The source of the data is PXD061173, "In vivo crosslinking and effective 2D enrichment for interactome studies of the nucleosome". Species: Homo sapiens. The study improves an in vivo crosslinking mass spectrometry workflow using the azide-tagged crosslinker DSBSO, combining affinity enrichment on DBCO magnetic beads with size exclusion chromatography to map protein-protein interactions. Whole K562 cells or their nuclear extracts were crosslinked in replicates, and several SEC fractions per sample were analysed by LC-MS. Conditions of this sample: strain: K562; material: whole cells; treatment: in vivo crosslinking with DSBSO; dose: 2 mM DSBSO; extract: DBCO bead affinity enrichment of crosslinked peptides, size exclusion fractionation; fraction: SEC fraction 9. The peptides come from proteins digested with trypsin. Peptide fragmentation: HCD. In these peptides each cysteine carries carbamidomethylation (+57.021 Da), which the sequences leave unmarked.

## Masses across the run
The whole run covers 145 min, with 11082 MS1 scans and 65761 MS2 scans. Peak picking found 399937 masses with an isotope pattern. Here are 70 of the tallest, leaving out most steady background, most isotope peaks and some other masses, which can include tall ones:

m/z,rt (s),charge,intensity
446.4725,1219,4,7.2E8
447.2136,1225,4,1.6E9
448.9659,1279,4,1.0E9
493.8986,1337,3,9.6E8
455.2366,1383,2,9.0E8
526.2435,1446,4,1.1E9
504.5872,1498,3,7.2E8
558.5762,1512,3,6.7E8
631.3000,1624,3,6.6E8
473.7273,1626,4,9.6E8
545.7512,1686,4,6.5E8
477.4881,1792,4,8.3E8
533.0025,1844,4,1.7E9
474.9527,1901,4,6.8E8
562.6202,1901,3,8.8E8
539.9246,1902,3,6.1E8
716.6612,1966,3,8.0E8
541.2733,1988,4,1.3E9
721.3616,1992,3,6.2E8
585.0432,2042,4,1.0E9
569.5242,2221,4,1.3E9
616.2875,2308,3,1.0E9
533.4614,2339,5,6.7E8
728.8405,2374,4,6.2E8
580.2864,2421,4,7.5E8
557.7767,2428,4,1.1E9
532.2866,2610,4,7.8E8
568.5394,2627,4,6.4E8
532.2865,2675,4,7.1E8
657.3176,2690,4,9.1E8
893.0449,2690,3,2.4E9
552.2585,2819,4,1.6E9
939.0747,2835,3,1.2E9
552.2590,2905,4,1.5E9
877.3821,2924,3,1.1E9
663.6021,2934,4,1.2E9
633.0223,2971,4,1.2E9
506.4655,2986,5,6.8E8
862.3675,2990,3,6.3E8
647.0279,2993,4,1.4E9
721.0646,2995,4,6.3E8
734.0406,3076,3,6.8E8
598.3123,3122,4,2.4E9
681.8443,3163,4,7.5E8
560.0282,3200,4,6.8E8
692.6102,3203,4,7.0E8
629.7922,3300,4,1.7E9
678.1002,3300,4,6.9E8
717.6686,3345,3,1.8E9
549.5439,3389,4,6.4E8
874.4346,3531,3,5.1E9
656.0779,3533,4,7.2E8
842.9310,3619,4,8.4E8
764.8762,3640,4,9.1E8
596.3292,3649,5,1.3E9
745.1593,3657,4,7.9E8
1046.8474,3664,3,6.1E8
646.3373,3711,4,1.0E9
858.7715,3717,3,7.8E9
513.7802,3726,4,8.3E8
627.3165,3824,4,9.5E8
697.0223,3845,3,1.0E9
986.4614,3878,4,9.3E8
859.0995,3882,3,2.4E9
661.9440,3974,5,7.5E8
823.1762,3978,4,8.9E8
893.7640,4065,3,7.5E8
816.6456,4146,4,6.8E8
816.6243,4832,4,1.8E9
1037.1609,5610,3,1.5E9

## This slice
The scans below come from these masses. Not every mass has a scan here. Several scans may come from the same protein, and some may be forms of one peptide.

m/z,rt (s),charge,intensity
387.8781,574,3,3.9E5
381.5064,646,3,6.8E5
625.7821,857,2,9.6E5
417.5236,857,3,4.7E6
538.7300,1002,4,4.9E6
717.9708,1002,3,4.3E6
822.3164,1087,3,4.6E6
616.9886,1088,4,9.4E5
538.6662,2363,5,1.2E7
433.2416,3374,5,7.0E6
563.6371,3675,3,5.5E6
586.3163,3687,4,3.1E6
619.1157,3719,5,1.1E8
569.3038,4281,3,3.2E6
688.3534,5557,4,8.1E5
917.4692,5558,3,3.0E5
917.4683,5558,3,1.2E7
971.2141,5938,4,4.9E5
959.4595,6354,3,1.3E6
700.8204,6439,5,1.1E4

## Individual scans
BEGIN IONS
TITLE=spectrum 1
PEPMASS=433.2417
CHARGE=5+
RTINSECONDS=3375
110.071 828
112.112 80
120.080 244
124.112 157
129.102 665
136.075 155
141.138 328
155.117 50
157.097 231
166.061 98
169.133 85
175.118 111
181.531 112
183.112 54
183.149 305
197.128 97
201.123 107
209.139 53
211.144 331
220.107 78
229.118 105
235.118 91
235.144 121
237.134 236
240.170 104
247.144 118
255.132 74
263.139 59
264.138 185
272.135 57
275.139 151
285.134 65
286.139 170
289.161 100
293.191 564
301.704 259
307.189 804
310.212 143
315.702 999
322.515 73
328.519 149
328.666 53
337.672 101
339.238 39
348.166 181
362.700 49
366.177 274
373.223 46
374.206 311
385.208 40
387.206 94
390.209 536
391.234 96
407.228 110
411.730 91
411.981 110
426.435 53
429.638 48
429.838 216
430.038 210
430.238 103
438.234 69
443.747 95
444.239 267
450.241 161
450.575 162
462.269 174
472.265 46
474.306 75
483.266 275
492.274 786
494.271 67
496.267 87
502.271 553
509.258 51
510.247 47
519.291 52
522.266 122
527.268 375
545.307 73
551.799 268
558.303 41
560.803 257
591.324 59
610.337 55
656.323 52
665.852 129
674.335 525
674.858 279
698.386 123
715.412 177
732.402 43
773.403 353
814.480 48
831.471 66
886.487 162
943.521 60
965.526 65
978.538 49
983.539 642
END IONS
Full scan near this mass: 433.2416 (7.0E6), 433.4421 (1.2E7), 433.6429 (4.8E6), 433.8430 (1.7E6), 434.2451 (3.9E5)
Proposed sequence: KYVAT[Dehydrated]LGVEVHPLVFHTNR
Conf.: very likely
From: GTP-binding nuclear protein Ran (RAN, P62826)
Peaks accounted for: 175.118 is y1+, 289.161 is y2+, 390.209 is y3+, 527.268 is y4+, 264.138 is y4++, 674.335 is y5+, 337.672 is y5++, 773.403 is y6+, 387.206 is y6++, 886.487 is y7+, 443.747 is y7++, 983.539 is y8+, 492.274 is y8++, 328.519 is y8+++, 560.803 is y9++, 374.206 is y9+++, 610.337 is y10++, 407.228 is y10+++, 674.858 is y11++, 450.241 is y11+++, 483.266 is y12+++, 502.271 is y13+++, 591.324 is y16+++, 391.234 is b3+, 462.269 is b4+, 545.307 is b5+, 715.412 is b7+, 814.480 is b8+, 943.521 is b9+, 472.265 is b9++, 272.135 is y2-NH3+, 509.258 is y4-H2O+, 255.132 is y4-H2O++, 656.323 is y5-H2O+, 328.666 is y5-H2O++, 965.526 is y8-H2O+, 551.799 is y9-H2O++, 665.852 is y11-H2O++, 275.139 is b2-NH3+, 373.223 is b3-H2O+, 698.386 is b7-NH3+, 429.638 is p-H2O^5, 429.838 is p-NH3^5, 129.102 is int GV-CO, 157.097 is int GV, 169.133 is int T[Dehydrated]L-CO, 183.149 is int PL-CO, 197.128 is int T[Dehydrated]L, 201.123 is int VE-CO, 209.139 is int VH-CO, 211.144 is int PL, 229.118 is int VE, 235.118 is int HP, 235.144 is int YV-CO, 237.134 is int VH, 247.144 is int VF, 263.139 is int YV, 285.134 is int FH, 286.139 is int GVE, 310.212 is int PLV, 348.166 is int EVH-H2O, 366.177 is int EVH, 385.208 is int GVEV, 110.071 is immonium H, 120.080 is immonium F, 136.075 is immonium Y, 430.038 is p-NH3^5 13C, 430.238 is p-NH3^5 13C2, 450.575 is y11+++ 13C

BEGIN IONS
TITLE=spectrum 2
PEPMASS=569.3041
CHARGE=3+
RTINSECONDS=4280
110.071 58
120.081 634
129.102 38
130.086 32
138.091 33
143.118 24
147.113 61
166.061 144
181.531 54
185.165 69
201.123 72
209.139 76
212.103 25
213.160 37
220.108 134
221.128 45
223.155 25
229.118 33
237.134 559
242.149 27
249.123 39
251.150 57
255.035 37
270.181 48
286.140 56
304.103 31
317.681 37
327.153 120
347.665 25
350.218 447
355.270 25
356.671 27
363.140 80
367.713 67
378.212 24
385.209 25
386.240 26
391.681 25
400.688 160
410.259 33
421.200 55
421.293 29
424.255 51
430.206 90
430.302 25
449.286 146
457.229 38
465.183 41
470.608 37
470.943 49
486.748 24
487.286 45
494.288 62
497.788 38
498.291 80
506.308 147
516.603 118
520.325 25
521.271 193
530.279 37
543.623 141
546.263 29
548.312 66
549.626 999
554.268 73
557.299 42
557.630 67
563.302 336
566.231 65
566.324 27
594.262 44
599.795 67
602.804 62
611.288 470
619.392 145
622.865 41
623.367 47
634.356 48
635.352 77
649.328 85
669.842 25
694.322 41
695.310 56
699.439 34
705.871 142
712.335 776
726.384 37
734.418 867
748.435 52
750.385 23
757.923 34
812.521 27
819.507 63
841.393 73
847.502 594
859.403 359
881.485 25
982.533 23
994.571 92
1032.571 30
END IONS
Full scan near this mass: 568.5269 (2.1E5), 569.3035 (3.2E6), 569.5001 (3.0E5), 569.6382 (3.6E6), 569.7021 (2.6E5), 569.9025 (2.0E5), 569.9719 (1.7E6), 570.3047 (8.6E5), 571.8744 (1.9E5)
Proposed sequence: LSSLNSQELTLSNATK
Conf.: toss-up
From: Sentrin-specific protease 7 (SENP7, Q9BQF6), if the peptide is right
Peaks accounted for: 147.113 is y1+, 734.418 is y7+, 367.713 is y7++, 847.502 is y8+, 424.255 is y8++, 201.123 is b2+, 859.403 is b8+, 129.102 is y1-H2O+, 130.086 is y1-NH3+, 841.393 is b8-H2O+, 563.302 is p-H2O+++

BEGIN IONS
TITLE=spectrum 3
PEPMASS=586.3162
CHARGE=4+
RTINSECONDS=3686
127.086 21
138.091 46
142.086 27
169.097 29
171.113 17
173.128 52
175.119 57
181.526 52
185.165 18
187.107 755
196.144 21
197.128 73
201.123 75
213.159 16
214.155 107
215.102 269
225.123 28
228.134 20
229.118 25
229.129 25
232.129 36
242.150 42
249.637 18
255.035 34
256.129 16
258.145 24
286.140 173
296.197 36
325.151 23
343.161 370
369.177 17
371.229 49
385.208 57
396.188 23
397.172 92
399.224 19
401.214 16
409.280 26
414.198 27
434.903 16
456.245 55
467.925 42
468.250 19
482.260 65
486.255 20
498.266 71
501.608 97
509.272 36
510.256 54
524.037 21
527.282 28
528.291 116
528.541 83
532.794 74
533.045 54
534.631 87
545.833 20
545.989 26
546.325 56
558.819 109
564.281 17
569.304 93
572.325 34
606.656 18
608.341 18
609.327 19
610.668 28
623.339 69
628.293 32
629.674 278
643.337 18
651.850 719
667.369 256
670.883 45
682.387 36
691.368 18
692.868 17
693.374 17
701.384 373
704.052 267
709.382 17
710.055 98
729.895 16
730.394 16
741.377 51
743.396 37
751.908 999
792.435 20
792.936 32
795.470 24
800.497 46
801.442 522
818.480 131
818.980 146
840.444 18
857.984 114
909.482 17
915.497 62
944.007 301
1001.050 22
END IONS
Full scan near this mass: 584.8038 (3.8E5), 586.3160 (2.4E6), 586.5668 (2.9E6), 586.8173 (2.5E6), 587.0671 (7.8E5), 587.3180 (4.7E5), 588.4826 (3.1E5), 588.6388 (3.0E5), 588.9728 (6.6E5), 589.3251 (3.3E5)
Proposed sequence: DVQIGDIVTVGECRPLSKTVR
Conf.: near certain
From: Small ribosomal subunit protein uS17 (RPS11, P62280)
Peaks accounted for: 175.119 is y1+, 800.497 is y7+, 558.819 is y9++, 623.339 is y10++, 651.850 is y11++, 434.903 is y11+++, 701.384 is y12++, 467.925 is y12+++, 751.908 is y13++, 501.608 is y13+++, 801.442 is y14++, 534.631 is y14+++, 857.984 is y15++, 572.325 is y15+++, 915.497 is y16++, 610.668 is y16+++, 944.007 is y17++, 629.674 is y17+++, 667.369 is y18+++, 710.055 is y19+++, 532.794 is y19++++, 215.102 is b2+, 343.161 is b3+, 456.245 is b4+, 628.293 is b6+, 741.377 is b7+, 840.444 is b8+, 643.337 is y11-NH3++, 692.868 is y12-NH3++, 743.396 is y13-NH3++, 792.435 is y14-H2O++, 792.936 is y14-NH3++, 325.151 is b3-H2O+, 187.107 is a2+, 171.113 is int IG, 173.128 is int VT-CO, 185.165 is int IV-CO, 201.123 is int VT, 213.159 is int IV, 214.155 is int QI-CO, 228.134 is int VQ, 229.118 is int DI, 242.150 is int QI, 258.145 is int TVG, 286.140 is int IGD, 385.208 is int GDIV, 399.224 is int IGDI, 414.198 is int QIGD, 533.045 is y19++++ 13C, 693.374 is y12-NH3++ 13C

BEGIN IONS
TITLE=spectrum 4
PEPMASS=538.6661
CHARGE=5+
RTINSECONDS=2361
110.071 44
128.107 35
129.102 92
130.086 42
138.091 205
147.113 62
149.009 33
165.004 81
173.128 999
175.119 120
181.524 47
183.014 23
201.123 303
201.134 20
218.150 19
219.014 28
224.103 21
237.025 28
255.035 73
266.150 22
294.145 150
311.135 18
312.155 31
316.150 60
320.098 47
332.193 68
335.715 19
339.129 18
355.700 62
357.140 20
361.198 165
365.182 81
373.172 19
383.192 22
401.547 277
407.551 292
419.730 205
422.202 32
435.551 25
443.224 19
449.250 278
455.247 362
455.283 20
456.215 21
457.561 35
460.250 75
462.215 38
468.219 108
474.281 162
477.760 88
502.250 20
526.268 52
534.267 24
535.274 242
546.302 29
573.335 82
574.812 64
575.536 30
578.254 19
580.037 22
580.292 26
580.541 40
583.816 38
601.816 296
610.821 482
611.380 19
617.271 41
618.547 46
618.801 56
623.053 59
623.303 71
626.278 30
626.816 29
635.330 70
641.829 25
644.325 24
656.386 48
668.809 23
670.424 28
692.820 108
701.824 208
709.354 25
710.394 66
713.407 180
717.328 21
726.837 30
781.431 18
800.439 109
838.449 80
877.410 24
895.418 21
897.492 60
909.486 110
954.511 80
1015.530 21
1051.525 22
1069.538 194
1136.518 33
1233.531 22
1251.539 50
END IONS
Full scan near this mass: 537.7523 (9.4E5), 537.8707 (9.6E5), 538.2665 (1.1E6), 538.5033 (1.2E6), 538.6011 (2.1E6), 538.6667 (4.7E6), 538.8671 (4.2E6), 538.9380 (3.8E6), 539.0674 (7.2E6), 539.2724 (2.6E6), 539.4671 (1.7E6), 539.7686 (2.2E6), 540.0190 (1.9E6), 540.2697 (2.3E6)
Proposed sequence: none found

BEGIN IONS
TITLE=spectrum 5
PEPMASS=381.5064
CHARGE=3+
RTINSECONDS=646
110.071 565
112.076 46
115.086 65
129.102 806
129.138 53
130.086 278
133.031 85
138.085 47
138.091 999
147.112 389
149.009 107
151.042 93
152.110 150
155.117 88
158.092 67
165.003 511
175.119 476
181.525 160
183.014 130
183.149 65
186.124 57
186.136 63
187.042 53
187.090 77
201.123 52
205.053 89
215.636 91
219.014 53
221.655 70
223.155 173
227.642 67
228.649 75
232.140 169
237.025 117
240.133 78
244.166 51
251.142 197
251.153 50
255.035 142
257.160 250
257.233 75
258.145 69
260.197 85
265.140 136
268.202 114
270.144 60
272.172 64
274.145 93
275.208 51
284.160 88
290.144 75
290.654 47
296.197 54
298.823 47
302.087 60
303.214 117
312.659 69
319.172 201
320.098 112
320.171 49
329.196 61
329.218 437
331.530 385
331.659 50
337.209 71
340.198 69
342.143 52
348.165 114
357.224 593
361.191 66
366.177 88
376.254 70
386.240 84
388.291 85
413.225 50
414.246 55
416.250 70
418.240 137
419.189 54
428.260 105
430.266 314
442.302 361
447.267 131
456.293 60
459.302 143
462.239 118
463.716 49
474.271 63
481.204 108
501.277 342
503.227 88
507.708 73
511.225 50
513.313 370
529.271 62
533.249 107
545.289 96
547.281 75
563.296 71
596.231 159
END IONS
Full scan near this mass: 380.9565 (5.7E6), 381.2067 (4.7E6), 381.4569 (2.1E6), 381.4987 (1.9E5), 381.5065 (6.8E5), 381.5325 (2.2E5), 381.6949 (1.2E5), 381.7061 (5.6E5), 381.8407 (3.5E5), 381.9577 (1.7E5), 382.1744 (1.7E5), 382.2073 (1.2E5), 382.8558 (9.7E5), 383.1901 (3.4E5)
Proposed sequence: HLDDDEDRK
Conf.: near certain
From: Protein CASC3 (CASC3, O15234)
Peaks accounted for: 147.112 is y1+, 303.214 is y2+, 152.110 is y2++, 418.240 is y3+, 547.281 is y4+, 274.145 is y4++, 331.659 is y5++, 503.227 is y8++, 251.153 is b2+, 366.177 is b3+, 481.204 is b4+, 596.231 is b5+, 129.102 is y1-H2O+, 130.086 is y1-NH3+, 529.271 is y4-H2O+, 265.140 is y4-H2O++, 348.165 is b3-H2O+, 223.155 is a2+, 110.071 is immonium H

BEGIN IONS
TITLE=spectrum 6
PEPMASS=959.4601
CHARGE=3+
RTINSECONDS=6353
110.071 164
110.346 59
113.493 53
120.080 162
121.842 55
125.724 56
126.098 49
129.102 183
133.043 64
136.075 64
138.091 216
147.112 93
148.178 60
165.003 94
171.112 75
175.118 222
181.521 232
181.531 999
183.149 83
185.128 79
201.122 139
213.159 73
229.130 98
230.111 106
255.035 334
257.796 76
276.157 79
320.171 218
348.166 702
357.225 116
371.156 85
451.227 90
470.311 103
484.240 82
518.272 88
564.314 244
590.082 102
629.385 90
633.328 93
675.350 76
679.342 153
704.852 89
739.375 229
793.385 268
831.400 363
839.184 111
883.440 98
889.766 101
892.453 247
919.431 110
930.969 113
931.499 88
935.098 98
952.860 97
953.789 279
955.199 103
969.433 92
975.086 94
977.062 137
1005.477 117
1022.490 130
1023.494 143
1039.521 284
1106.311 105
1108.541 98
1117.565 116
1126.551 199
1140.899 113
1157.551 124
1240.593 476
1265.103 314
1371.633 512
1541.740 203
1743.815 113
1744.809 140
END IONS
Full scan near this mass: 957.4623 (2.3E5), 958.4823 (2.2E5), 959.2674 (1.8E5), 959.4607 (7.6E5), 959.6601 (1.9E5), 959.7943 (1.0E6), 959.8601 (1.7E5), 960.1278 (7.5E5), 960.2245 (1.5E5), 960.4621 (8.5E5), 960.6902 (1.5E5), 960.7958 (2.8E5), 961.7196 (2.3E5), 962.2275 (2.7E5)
Proposed sequence: [Gln->pyro-Glu]-QVHPDTGISSKAMGIMNSFVNDIFER
Conf.: near certain
From: Histone H2B type 1-D (H2BC5, P58876) (or a close relative)
Peaks accounted for: 175.118 is y1+, 451.227 is y3+, 564.314 is y4+, 679.342 is y5+, 793.385 is y6+, 892.453 is y7+, 1039.521 is y8+, 1126.551 is y9+, 1240.593 is y10+, 1371.633 is y11+, 1541.740 is y13+, 1743.815 is y15+, 1023.494 is y18++, 1108.541 is y20++, 1265.103 is y23++, 348.166 is b3+, 831.400 is b8+, 919.431 is b18++, 1022.490 is y8-NH3+, 320.171 is a3+, 953.789 is p-NH3+++, 171.112 is int GI, 201.122 is int IS, 371.156 is int PDTG, 484.240 is int PDTGI, 110.071 is immonium H, 120.080 is immonium F, 1744.809 is y15+ 13C

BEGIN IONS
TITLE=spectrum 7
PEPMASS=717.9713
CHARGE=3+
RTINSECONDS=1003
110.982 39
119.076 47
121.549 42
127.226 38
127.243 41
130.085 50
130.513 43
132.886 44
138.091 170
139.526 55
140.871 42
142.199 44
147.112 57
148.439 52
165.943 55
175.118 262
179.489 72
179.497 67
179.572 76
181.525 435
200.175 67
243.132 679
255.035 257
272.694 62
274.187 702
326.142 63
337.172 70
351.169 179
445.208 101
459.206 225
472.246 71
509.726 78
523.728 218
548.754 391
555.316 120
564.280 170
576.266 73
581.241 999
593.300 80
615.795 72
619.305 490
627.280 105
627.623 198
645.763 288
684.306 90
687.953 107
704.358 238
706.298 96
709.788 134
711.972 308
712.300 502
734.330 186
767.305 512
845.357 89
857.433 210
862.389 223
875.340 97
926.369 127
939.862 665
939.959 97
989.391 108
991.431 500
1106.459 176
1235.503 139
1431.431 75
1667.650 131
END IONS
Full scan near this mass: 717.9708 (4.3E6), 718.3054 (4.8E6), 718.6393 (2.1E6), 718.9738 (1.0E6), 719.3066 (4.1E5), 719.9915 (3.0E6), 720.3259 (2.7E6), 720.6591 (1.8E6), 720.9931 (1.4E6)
Proposed sequence: RRGDSESEEDEQDSEEVR
Conf.: near certain
From: Splicing factor C9orf78 (C9orf78, Q9NZ63)
Peaks accounted for: 175.118 is y1+, 274.187 is y2+, 619.305 is y5+, 734.330 is y6+, 862.389 is y7+, 991.431 is y8+, 1106.459 is y9+, 1235.503 is y10+, 1667.650 is y14+, 243.132 is b4++, 351.169 is b6++, 459.206 is b8++, 523.728 is b9++, 581.241 is b10++, 645.763 is b11++, 709.788 is b12++, 767.305 is b13++, 875.340 is b15++, 939.862 is b16++, 989.391 is b17++, 845.357 is y7-NH3+, 684.306 is b6-NH3+, 711.972 is p-H2O+++, 712.300 is p-NH3+++

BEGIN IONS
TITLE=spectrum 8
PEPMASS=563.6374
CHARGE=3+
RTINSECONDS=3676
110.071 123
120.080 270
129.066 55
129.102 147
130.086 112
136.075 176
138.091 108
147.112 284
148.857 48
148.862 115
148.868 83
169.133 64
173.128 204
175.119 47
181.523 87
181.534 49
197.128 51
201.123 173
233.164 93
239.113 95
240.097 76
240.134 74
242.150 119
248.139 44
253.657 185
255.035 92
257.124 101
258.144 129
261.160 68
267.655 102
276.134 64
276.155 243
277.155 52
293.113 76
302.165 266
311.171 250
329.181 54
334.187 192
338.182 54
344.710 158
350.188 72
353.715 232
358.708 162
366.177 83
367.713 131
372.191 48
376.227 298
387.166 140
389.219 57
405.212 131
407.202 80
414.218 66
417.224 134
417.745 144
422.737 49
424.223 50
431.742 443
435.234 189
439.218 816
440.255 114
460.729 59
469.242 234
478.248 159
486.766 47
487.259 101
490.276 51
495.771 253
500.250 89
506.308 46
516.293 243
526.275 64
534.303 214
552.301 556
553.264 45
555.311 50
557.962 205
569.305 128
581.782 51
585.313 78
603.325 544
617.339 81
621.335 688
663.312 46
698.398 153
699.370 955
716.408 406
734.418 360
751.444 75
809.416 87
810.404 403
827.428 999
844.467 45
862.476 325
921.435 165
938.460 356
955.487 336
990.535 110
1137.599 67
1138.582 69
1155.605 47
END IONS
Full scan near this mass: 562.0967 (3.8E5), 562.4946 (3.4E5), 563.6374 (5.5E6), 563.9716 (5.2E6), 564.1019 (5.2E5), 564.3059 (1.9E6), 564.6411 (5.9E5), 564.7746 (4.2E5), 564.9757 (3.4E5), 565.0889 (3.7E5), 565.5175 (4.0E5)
Proposed sequence: PVHTVSLQQFIYEK
Conf.: near certain
From: Importin-11 (IPO11, Q9UI26)
Peaks accounted for: 147.112 is y1+, 276.155 is y2+, 439.218 is y3+, 552.301 is y4+, 699.370 is y5+, 350.188 is y5++, 827.428 is y6+, 414.218 is y6++, 955.487 is y7+, 478.248 is y7++, 1155.605 is y9+, 197.128 is b2+, 334.187 is b3+, 435.234 is b4+, 534.303 is b5+, 267.655 is b5++, 621.335 is b6+, 311.171 is b6++, 734.418 is b7+, 367.713 is b7++, 862.476 is b8+, 431.742 is b8++, 990.535 is b9+, 495.771 is b9++, 1137.599 is b10+, 569.305 is b10++, 129.102 is y1-H2O+, 130.086 is y1-NH3+, 258.144 is y2-H2O+, 809.416 is y6-H2O+, 810.404 is y6-NH3+, 405.212 is y6-H2O++, 938.460 is y7-NH3+, 469.242 is y7-H2O++, 526.275 is y8-NH3++, 1138.582 is y9-NH3+, 417.224 is b4-H2O+, 516.293 is b5-H2O+, 603.325 is b6-H2O+, 302.165 is b6-H2O++, 716.408 is b7-H2O+, 358.708 is b7-H2O++, 844.467 is b8-H2O+, 422.737 is b8-H2O++, 486.766 is b9-H2O++, 487.259 is b9-NH3++, 617.339 is b11-NH3++, 169.133 is a2+, 506.308 is a5+, 557.962 is p-NH3+++, 173.128 is int TV-CO, 201.123 is int TV, 233.164 is int FI-CO, 239.113 is int HT, 242.150 is int LQ, 248.139 is int QF-CO, 257.124 is int QQ, 261.160 is int FI, 276.134 is int QF, 277.155 is int IY, 293.113 is int YE, 329.181 is int SLQ, 338.182 is int VHT, 389.219 is int QFI, 424.223 is int FIY, 553.264 is int FIYE, 110.071 is immonium H, 120.080 is immonium F, 136.075 is immonium Y

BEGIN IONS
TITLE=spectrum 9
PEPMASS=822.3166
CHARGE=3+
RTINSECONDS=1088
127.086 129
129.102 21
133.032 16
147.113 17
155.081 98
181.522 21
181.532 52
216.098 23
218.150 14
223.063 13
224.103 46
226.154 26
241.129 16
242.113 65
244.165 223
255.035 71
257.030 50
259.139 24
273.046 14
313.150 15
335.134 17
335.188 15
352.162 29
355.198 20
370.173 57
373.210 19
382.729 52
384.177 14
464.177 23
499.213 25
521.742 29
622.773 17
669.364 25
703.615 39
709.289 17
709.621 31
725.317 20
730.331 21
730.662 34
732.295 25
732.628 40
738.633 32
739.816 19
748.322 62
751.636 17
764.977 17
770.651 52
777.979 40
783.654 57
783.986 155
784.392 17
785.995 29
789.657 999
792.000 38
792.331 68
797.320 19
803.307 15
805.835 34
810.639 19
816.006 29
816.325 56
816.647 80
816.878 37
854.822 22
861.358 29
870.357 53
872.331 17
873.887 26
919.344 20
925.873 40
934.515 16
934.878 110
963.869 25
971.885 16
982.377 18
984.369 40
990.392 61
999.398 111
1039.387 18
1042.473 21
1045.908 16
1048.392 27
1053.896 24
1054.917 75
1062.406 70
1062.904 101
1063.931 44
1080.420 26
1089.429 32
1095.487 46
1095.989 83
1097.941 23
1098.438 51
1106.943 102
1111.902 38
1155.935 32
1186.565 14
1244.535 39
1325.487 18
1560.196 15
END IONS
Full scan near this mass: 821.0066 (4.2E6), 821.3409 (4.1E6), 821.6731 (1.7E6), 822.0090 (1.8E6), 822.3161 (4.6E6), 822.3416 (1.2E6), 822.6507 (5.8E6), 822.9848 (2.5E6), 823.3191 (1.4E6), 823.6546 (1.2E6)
Proposed sequence: GPSQEEEDNHSDEEDRAS[Phospho]EPK
Conf.: very likely
From: Zinc finger CCCH domain-containing protein 18 (ZC3H18, Q86VM9)
Peaks accounted for: 147.113 is y1+, 244.165 is y2+, 373.210 is y3+, 384.177 is y6++, 797.320 is y13++, 854.822 is y14++, 919.344 is y15++, 1048.392 is y17++, 1155.935 is y19++, 803.307 is y20+++, 155.081 is b2+, 242.113 is b3+, 370.173 is b4+, 499.213 is b5+, 872.331 is b8+, 1325.487 is b12+, 129.102 is y1-H2O+, 226.154 is y2-H2O+, 355.198 is y3-H2O+, 669.364 is y6-H3PO4+, 335.188 is y6-H3PO4++, 784.392 is y7-H3PO4+, 1042.473 is y9-H3PO4+, 521.742 is y9-H3PO4++, 1244.535 is y11-H3PO4+, 622.773 is y11-H3PO4++, 748.322 is y13-H3PO4++, 805.835 is y14-H3PO4++, 870.357 is y15-H3PO4++, 934.878 is y16-H3PO4++, 999.398 is y17-H3PO4++, 1039.387 is y17-H2O++, 1106.943 is y19-H3PO4++, 224.103 is b3-H2O+, 352.162 is b4-H2O+, 1062.406 is b19-H3PO4++, 127.086 is a2+, 789.657 is p-H3PO4+++, 816.325 is p-H2O+++, 816.647 is p-NH3+++, 216.098 is int SQ, 313.150 is int PSQ, 1062.904 is b19-H3PO4++ 13C

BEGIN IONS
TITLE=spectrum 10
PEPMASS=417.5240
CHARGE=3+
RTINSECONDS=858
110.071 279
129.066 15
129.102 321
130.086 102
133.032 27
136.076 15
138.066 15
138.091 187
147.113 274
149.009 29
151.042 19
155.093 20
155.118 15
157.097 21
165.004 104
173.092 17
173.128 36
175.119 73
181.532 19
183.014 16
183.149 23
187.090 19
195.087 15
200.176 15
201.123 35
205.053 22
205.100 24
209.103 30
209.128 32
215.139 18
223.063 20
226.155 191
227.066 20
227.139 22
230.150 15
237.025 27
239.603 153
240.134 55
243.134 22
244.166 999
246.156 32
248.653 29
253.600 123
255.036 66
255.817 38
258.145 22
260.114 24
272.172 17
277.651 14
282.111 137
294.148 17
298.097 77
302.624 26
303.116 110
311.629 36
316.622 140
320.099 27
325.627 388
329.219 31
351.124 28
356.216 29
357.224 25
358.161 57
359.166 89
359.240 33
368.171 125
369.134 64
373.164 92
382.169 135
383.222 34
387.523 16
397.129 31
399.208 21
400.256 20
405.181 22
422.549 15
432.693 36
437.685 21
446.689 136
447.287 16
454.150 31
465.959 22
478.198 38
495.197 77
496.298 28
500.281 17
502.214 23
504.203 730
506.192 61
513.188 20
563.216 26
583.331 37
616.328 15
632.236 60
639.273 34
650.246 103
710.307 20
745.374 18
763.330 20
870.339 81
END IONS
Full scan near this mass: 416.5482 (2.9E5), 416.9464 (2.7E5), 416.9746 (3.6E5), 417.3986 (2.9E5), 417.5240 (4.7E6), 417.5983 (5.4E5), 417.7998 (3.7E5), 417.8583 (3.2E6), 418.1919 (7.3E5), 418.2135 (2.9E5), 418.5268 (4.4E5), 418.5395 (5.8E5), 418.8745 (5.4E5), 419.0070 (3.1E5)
Proposed sequence: HCAHGSLEDPK
Conf.: near certain
From: Ubiquitin-associated domain-containing protein 1 (UBAC1, Q9BSL1)
Peaks accounted for: 147.113 is y1+, 244.166 is y2+, 745.374 is y7+, 298.097 is b2+, 369.134 is b3+, 506.192 is b4+, 253.600 is b4++, 563.216 is b5+, 282.111 is b5++, 650.246 is b6+, 325.627 is b6++, 763.330 is b7+, 382.169 is b7++, 446.689 is b8++, 504.203 is b9++, 129.102 is y1-H2O+, 130.086 is y1-NH3+, 226.155 is y2-H2O+, 227.139 is y2-NH3+, 351.124 is b3-H2O+, 632.236 is b6-H2O+, 316.622 is b6-H2O++, 373.164 is b7-H2O++, 437.685 is b8-H2O++, 495.197 is b9-H2O++, 478.198 is a4+, 173.128 is int SL-CO, 195.087 is int HG, 201.123 is int SL, 209.103 is int AH, 215.139 is int LE-CO, 240.134 is int GSL-H2O, 243.134 is int LE, 258.145 is int GSL, 358.161 is int LED, 110.071 is immonium H

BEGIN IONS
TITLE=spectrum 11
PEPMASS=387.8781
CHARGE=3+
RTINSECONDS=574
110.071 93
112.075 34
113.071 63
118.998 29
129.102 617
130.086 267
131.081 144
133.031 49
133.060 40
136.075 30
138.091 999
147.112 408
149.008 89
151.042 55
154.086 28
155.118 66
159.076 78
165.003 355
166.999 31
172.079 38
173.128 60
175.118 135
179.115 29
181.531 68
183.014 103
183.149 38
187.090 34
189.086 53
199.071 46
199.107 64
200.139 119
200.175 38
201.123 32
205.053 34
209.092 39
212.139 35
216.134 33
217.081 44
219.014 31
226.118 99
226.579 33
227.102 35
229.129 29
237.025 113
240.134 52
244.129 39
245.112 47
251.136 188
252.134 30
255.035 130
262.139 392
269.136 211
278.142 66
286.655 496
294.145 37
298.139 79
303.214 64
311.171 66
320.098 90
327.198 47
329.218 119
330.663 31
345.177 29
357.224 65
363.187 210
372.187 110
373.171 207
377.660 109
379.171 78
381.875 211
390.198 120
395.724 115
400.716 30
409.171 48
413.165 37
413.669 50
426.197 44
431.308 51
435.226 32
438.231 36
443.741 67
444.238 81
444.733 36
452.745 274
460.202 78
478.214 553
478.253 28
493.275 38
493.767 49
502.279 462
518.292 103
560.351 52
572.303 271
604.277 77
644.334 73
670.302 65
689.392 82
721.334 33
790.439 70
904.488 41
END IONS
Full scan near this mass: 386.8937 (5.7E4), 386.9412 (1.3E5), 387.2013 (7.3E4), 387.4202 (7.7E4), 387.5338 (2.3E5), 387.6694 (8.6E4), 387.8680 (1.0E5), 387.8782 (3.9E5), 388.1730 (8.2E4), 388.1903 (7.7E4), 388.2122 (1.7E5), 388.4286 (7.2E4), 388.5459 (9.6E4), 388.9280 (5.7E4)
Proposed sequence: GTVNTEEKRK
Conf.: near certain
From: RNA-binding protein 25 (RBM25, P49756)
Peaks accounted for: 147.112 is y1+, 303.214 is y2+, 431.308 is y3+, 560.351 is y4+, 689.392 is y5+, 790.439 is y6+, 395.724 is y6++, 904.488 is y7+, 452.745 is y7++, 502.279 is y8++, 159.076 is b2+, 372.187 is b4+, 129.102 is y1-H2O+, 130.086 is y1-NH3+, 443.741 is y7-H2O++, 493.275 is y8-H2O++, 493.767 is y8-NH3++, 240.134 is b3-H2O+, 131.081 is a2+, 381.875 is p-H2O+++

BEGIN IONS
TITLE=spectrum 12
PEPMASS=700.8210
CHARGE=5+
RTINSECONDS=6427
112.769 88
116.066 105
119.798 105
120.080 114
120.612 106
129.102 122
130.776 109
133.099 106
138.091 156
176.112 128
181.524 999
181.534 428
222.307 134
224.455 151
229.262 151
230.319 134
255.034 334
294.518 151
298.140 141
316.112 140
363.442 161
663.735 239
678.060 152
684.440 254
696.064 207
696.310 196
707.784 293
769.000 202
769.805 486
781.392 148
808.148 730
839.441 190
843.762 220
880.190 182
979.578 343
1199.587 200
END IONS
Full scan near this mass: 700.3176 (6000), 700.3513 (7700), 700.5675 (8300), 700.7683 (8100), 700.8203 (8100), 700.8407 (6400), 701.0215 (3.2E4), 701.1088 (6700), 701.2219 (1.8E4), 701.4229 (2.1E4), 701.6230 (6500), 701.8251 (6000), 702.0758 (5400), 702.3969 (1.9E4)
Proposed sequence: KPLVIIAEDVDGEALSTLVLNRLKVGLQVVAVK
Conf.: toss-up
From: 60 kDa heat shock protein, mitochondrial (HSPD1, P10809), if the peptide is right
Peaks accounted for: 769.000 is y14++, 707.784 is y20+++, 769.805 is y22+++, 808.148 is y23+++, 979.578 is b9+, 129.102 is y1-H2O+, 316.112 is int AED

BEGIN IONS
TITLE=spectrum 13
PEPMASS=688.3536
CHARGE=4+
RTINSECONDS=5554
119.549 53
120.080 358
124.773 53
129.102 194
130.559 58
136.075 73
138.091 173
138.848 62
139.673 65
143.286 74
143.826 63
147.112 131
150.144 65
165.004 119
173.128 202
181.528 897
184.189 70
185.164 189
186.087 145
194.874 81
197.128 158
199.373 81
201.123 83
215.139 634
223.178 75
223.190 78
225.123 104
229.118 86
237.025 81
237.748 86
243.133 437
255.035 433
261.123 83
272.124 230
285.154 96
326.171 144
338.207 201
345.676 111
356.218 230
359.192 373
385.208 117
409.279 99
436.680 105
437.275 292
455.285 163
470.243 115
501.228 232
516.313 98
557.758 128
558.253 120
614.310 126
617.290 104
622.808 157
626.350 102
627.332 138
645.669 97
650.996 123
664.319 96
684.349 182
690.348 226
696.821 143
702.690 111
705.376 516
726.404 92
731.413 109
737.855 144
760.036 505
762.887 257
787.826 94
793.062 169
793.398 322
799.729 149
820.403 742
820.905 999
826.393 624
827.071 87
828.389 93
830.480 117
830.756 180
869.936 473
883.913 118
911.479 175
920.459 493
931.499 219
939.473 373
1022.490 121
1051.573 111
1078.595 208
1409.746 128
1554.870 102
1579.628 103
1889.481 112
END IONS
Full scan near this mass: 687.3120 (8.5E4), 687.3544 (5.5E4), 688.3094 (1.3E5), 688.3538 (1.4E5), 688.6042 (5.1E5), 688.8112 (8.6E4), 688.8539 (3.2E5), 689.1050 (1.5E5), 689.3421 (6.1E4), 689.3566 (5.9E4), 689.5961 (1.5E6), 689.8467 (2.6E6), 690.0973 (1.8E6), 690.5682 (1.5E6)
Proposed sequence: EILVGDVGQTVDDPYATFVKMLPDK
Conf.: near certain
From: Cofilin-1 (CFL1, P23528)
Peaks accounted for: 147.112 is y1+, 359.192 is y3+, 731.413 is y6+, 830.480 is y7+, 1078.595 is y9+, 1409.746 is y12+, 705.376 is y12++, 762.887 is y13++, 820.403 is y14++, 869.936 is y15++, 920.459 is y16++, 243.133 is b2+, 356.218 is b3+, 455.285 is b4+, 627.332 is b6+, 726.404 is b7+, 911.479 is b9+, 129.102 is y1-H2O+, 225.123 is b2-H2O+, 338.207 is b3-H2O+, 437.275 is b4-H2O+, 215.139 is a2+, 272.124 is int VGD, 285.154 is int VGQ, 326.171 is int LPD, 385.208 is int LVGD, 120.080 is immonium F, 136.075 is immonium Y, 820.905 is y14++ 13C

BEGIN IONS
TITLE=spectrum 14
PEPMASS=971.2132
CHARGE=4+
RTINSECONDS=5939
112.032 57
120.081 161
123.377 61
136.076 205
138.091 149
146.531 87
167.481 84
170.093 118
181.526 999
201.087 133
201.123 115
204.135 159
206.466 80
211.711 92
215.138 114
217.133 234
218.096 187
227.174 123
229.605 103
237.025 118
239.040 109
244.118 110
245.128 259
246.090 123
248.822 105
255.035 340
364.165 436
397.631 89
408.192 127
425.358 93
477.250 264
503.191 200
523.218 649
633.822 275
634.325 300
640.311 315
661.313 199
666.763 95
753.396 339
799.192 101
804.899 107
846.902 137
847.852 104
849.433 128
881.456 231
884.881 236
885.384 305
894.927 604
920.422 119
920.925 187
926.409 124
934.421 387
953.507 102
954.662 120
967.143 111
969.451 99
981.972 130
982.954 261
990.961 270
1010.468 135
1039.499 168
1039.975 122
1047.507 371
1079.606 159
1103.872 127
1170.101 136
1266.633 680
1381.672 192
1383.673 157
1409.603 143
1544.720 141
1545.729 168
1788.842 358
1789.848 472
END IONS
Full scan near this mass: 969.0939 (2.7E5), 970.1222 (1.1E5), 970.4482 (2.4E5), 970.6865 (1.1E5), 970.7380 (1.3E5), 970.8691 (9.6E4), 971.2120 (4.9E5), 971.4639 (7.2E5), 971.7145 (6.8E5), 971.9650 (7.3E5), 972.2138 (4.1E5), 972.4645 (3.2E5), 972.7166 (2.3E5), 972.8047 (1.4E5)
Proposed sequence: NMQEPIALHEMDTSNGVLLPFYDPDTSIIYLCGK
Conf.: very likely
From: Coronin-1C (CORO1C, Q9ULV4)
Peaks accounted for: 204.135 is y2+, 364.165 is y3+, 477.250 is y4+, 640.311 is y5+, 753.396 is y6+, 953.507 is y8+, 1266.633 is y11+, 633.822 is y11++, 1381.672 is y12+, 1544.720 is y13+, 1788.842 is y15+, 894.927 is y15++, 246.090 is b2+, 503.191 is b4+, 1409.603 is b12+, 884.881 is b16++, 934.421 is b17++, 990.961 is b18++, 1047.507 is b19++, 847.852 is b15-NH3++, 981.972 is b18-H2O++, 218.096 is a2+, 201.123 is int SI, 217.133 is int PF-CO, 227.174 is int LL, 245.128 is int PF, 408.192 is int PFY, 523.218 is int PFYD, 120.081 is immonium F, 136.076 is immonium Y, 634.325 is y11++ 13C, 885.384 is b16++ 13C, 1545.729 is y13+ 13C, 1789.848 is y15+ 13C

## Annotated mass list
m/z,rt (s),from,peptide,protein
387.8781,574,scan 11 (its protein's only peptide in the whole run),GTVNTEEKRK,RBM25 (rests on one peptide)
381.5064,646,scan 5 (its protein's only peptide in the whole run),HLDDDEDRK,CASC3 (rests on one peptide)
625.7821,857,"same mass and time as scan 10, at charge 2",HCAHGSLEDPK,UBAC1
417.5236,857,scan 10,HCAHGSLEDPK,UBAC1
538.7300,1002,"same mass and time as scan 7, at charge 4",RRGDSESEEDEQDSEEVR,C9orf78
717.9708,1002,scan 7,RRGDSESEEDEQDSEEVR,C9orf78
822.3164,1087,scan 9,GPSQEEEDNHSDEEDRAS[Phospho]EPK,ZC3H18
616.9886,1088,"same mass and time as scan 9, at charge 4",GPSQEEEDNHSDEEDRAS[Phospho]EPK,ZC3H18
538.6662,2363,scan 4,unassigned,-
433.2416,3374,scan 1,KYVAT[Dehydrated]LGVEVHPLVFHTNR,RAN
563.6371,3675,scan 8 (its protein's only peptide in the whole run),PVHTVSLQQFIYEK,IPO11 (rests on one peptide)
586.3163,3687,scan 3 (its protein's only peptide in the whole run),DVQIGDIVTVGECRPLSKTVR,RPS11 (rests on one peptide)
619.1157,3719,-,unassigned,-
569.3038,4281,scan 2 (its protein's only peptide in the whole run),LSSLNSQELTLSNATK (only a guess),"SENP7, if the peptide is right (rests on one peptide)"
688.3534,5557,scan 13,EILVGDVGQTVDDPYATFVKMLPDK,CFL1
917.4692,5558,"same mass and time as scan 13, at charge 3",EILVGDVGQTVDDPYATFVKMLPDK,CFL1
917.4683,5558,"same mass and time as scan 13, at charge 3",EILVGDVGQTVDDPYATFVKMLPDK,CFL1
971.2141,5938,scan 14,NMQEPIALHEMDTSNGVLLPFYDPDTSIIYLCGK,CORO1C
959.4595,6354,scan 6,[Gln->pyro-Glu]-QVHPDTGISSKAMGIMNSFVNDIFER,H2BC5 (or a close relative)
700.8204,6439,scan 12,KPLVIIAEDVDGEALSTLVLNRLKVGLQVVAVK (uncertain),"HSPD1, if the peptide is right"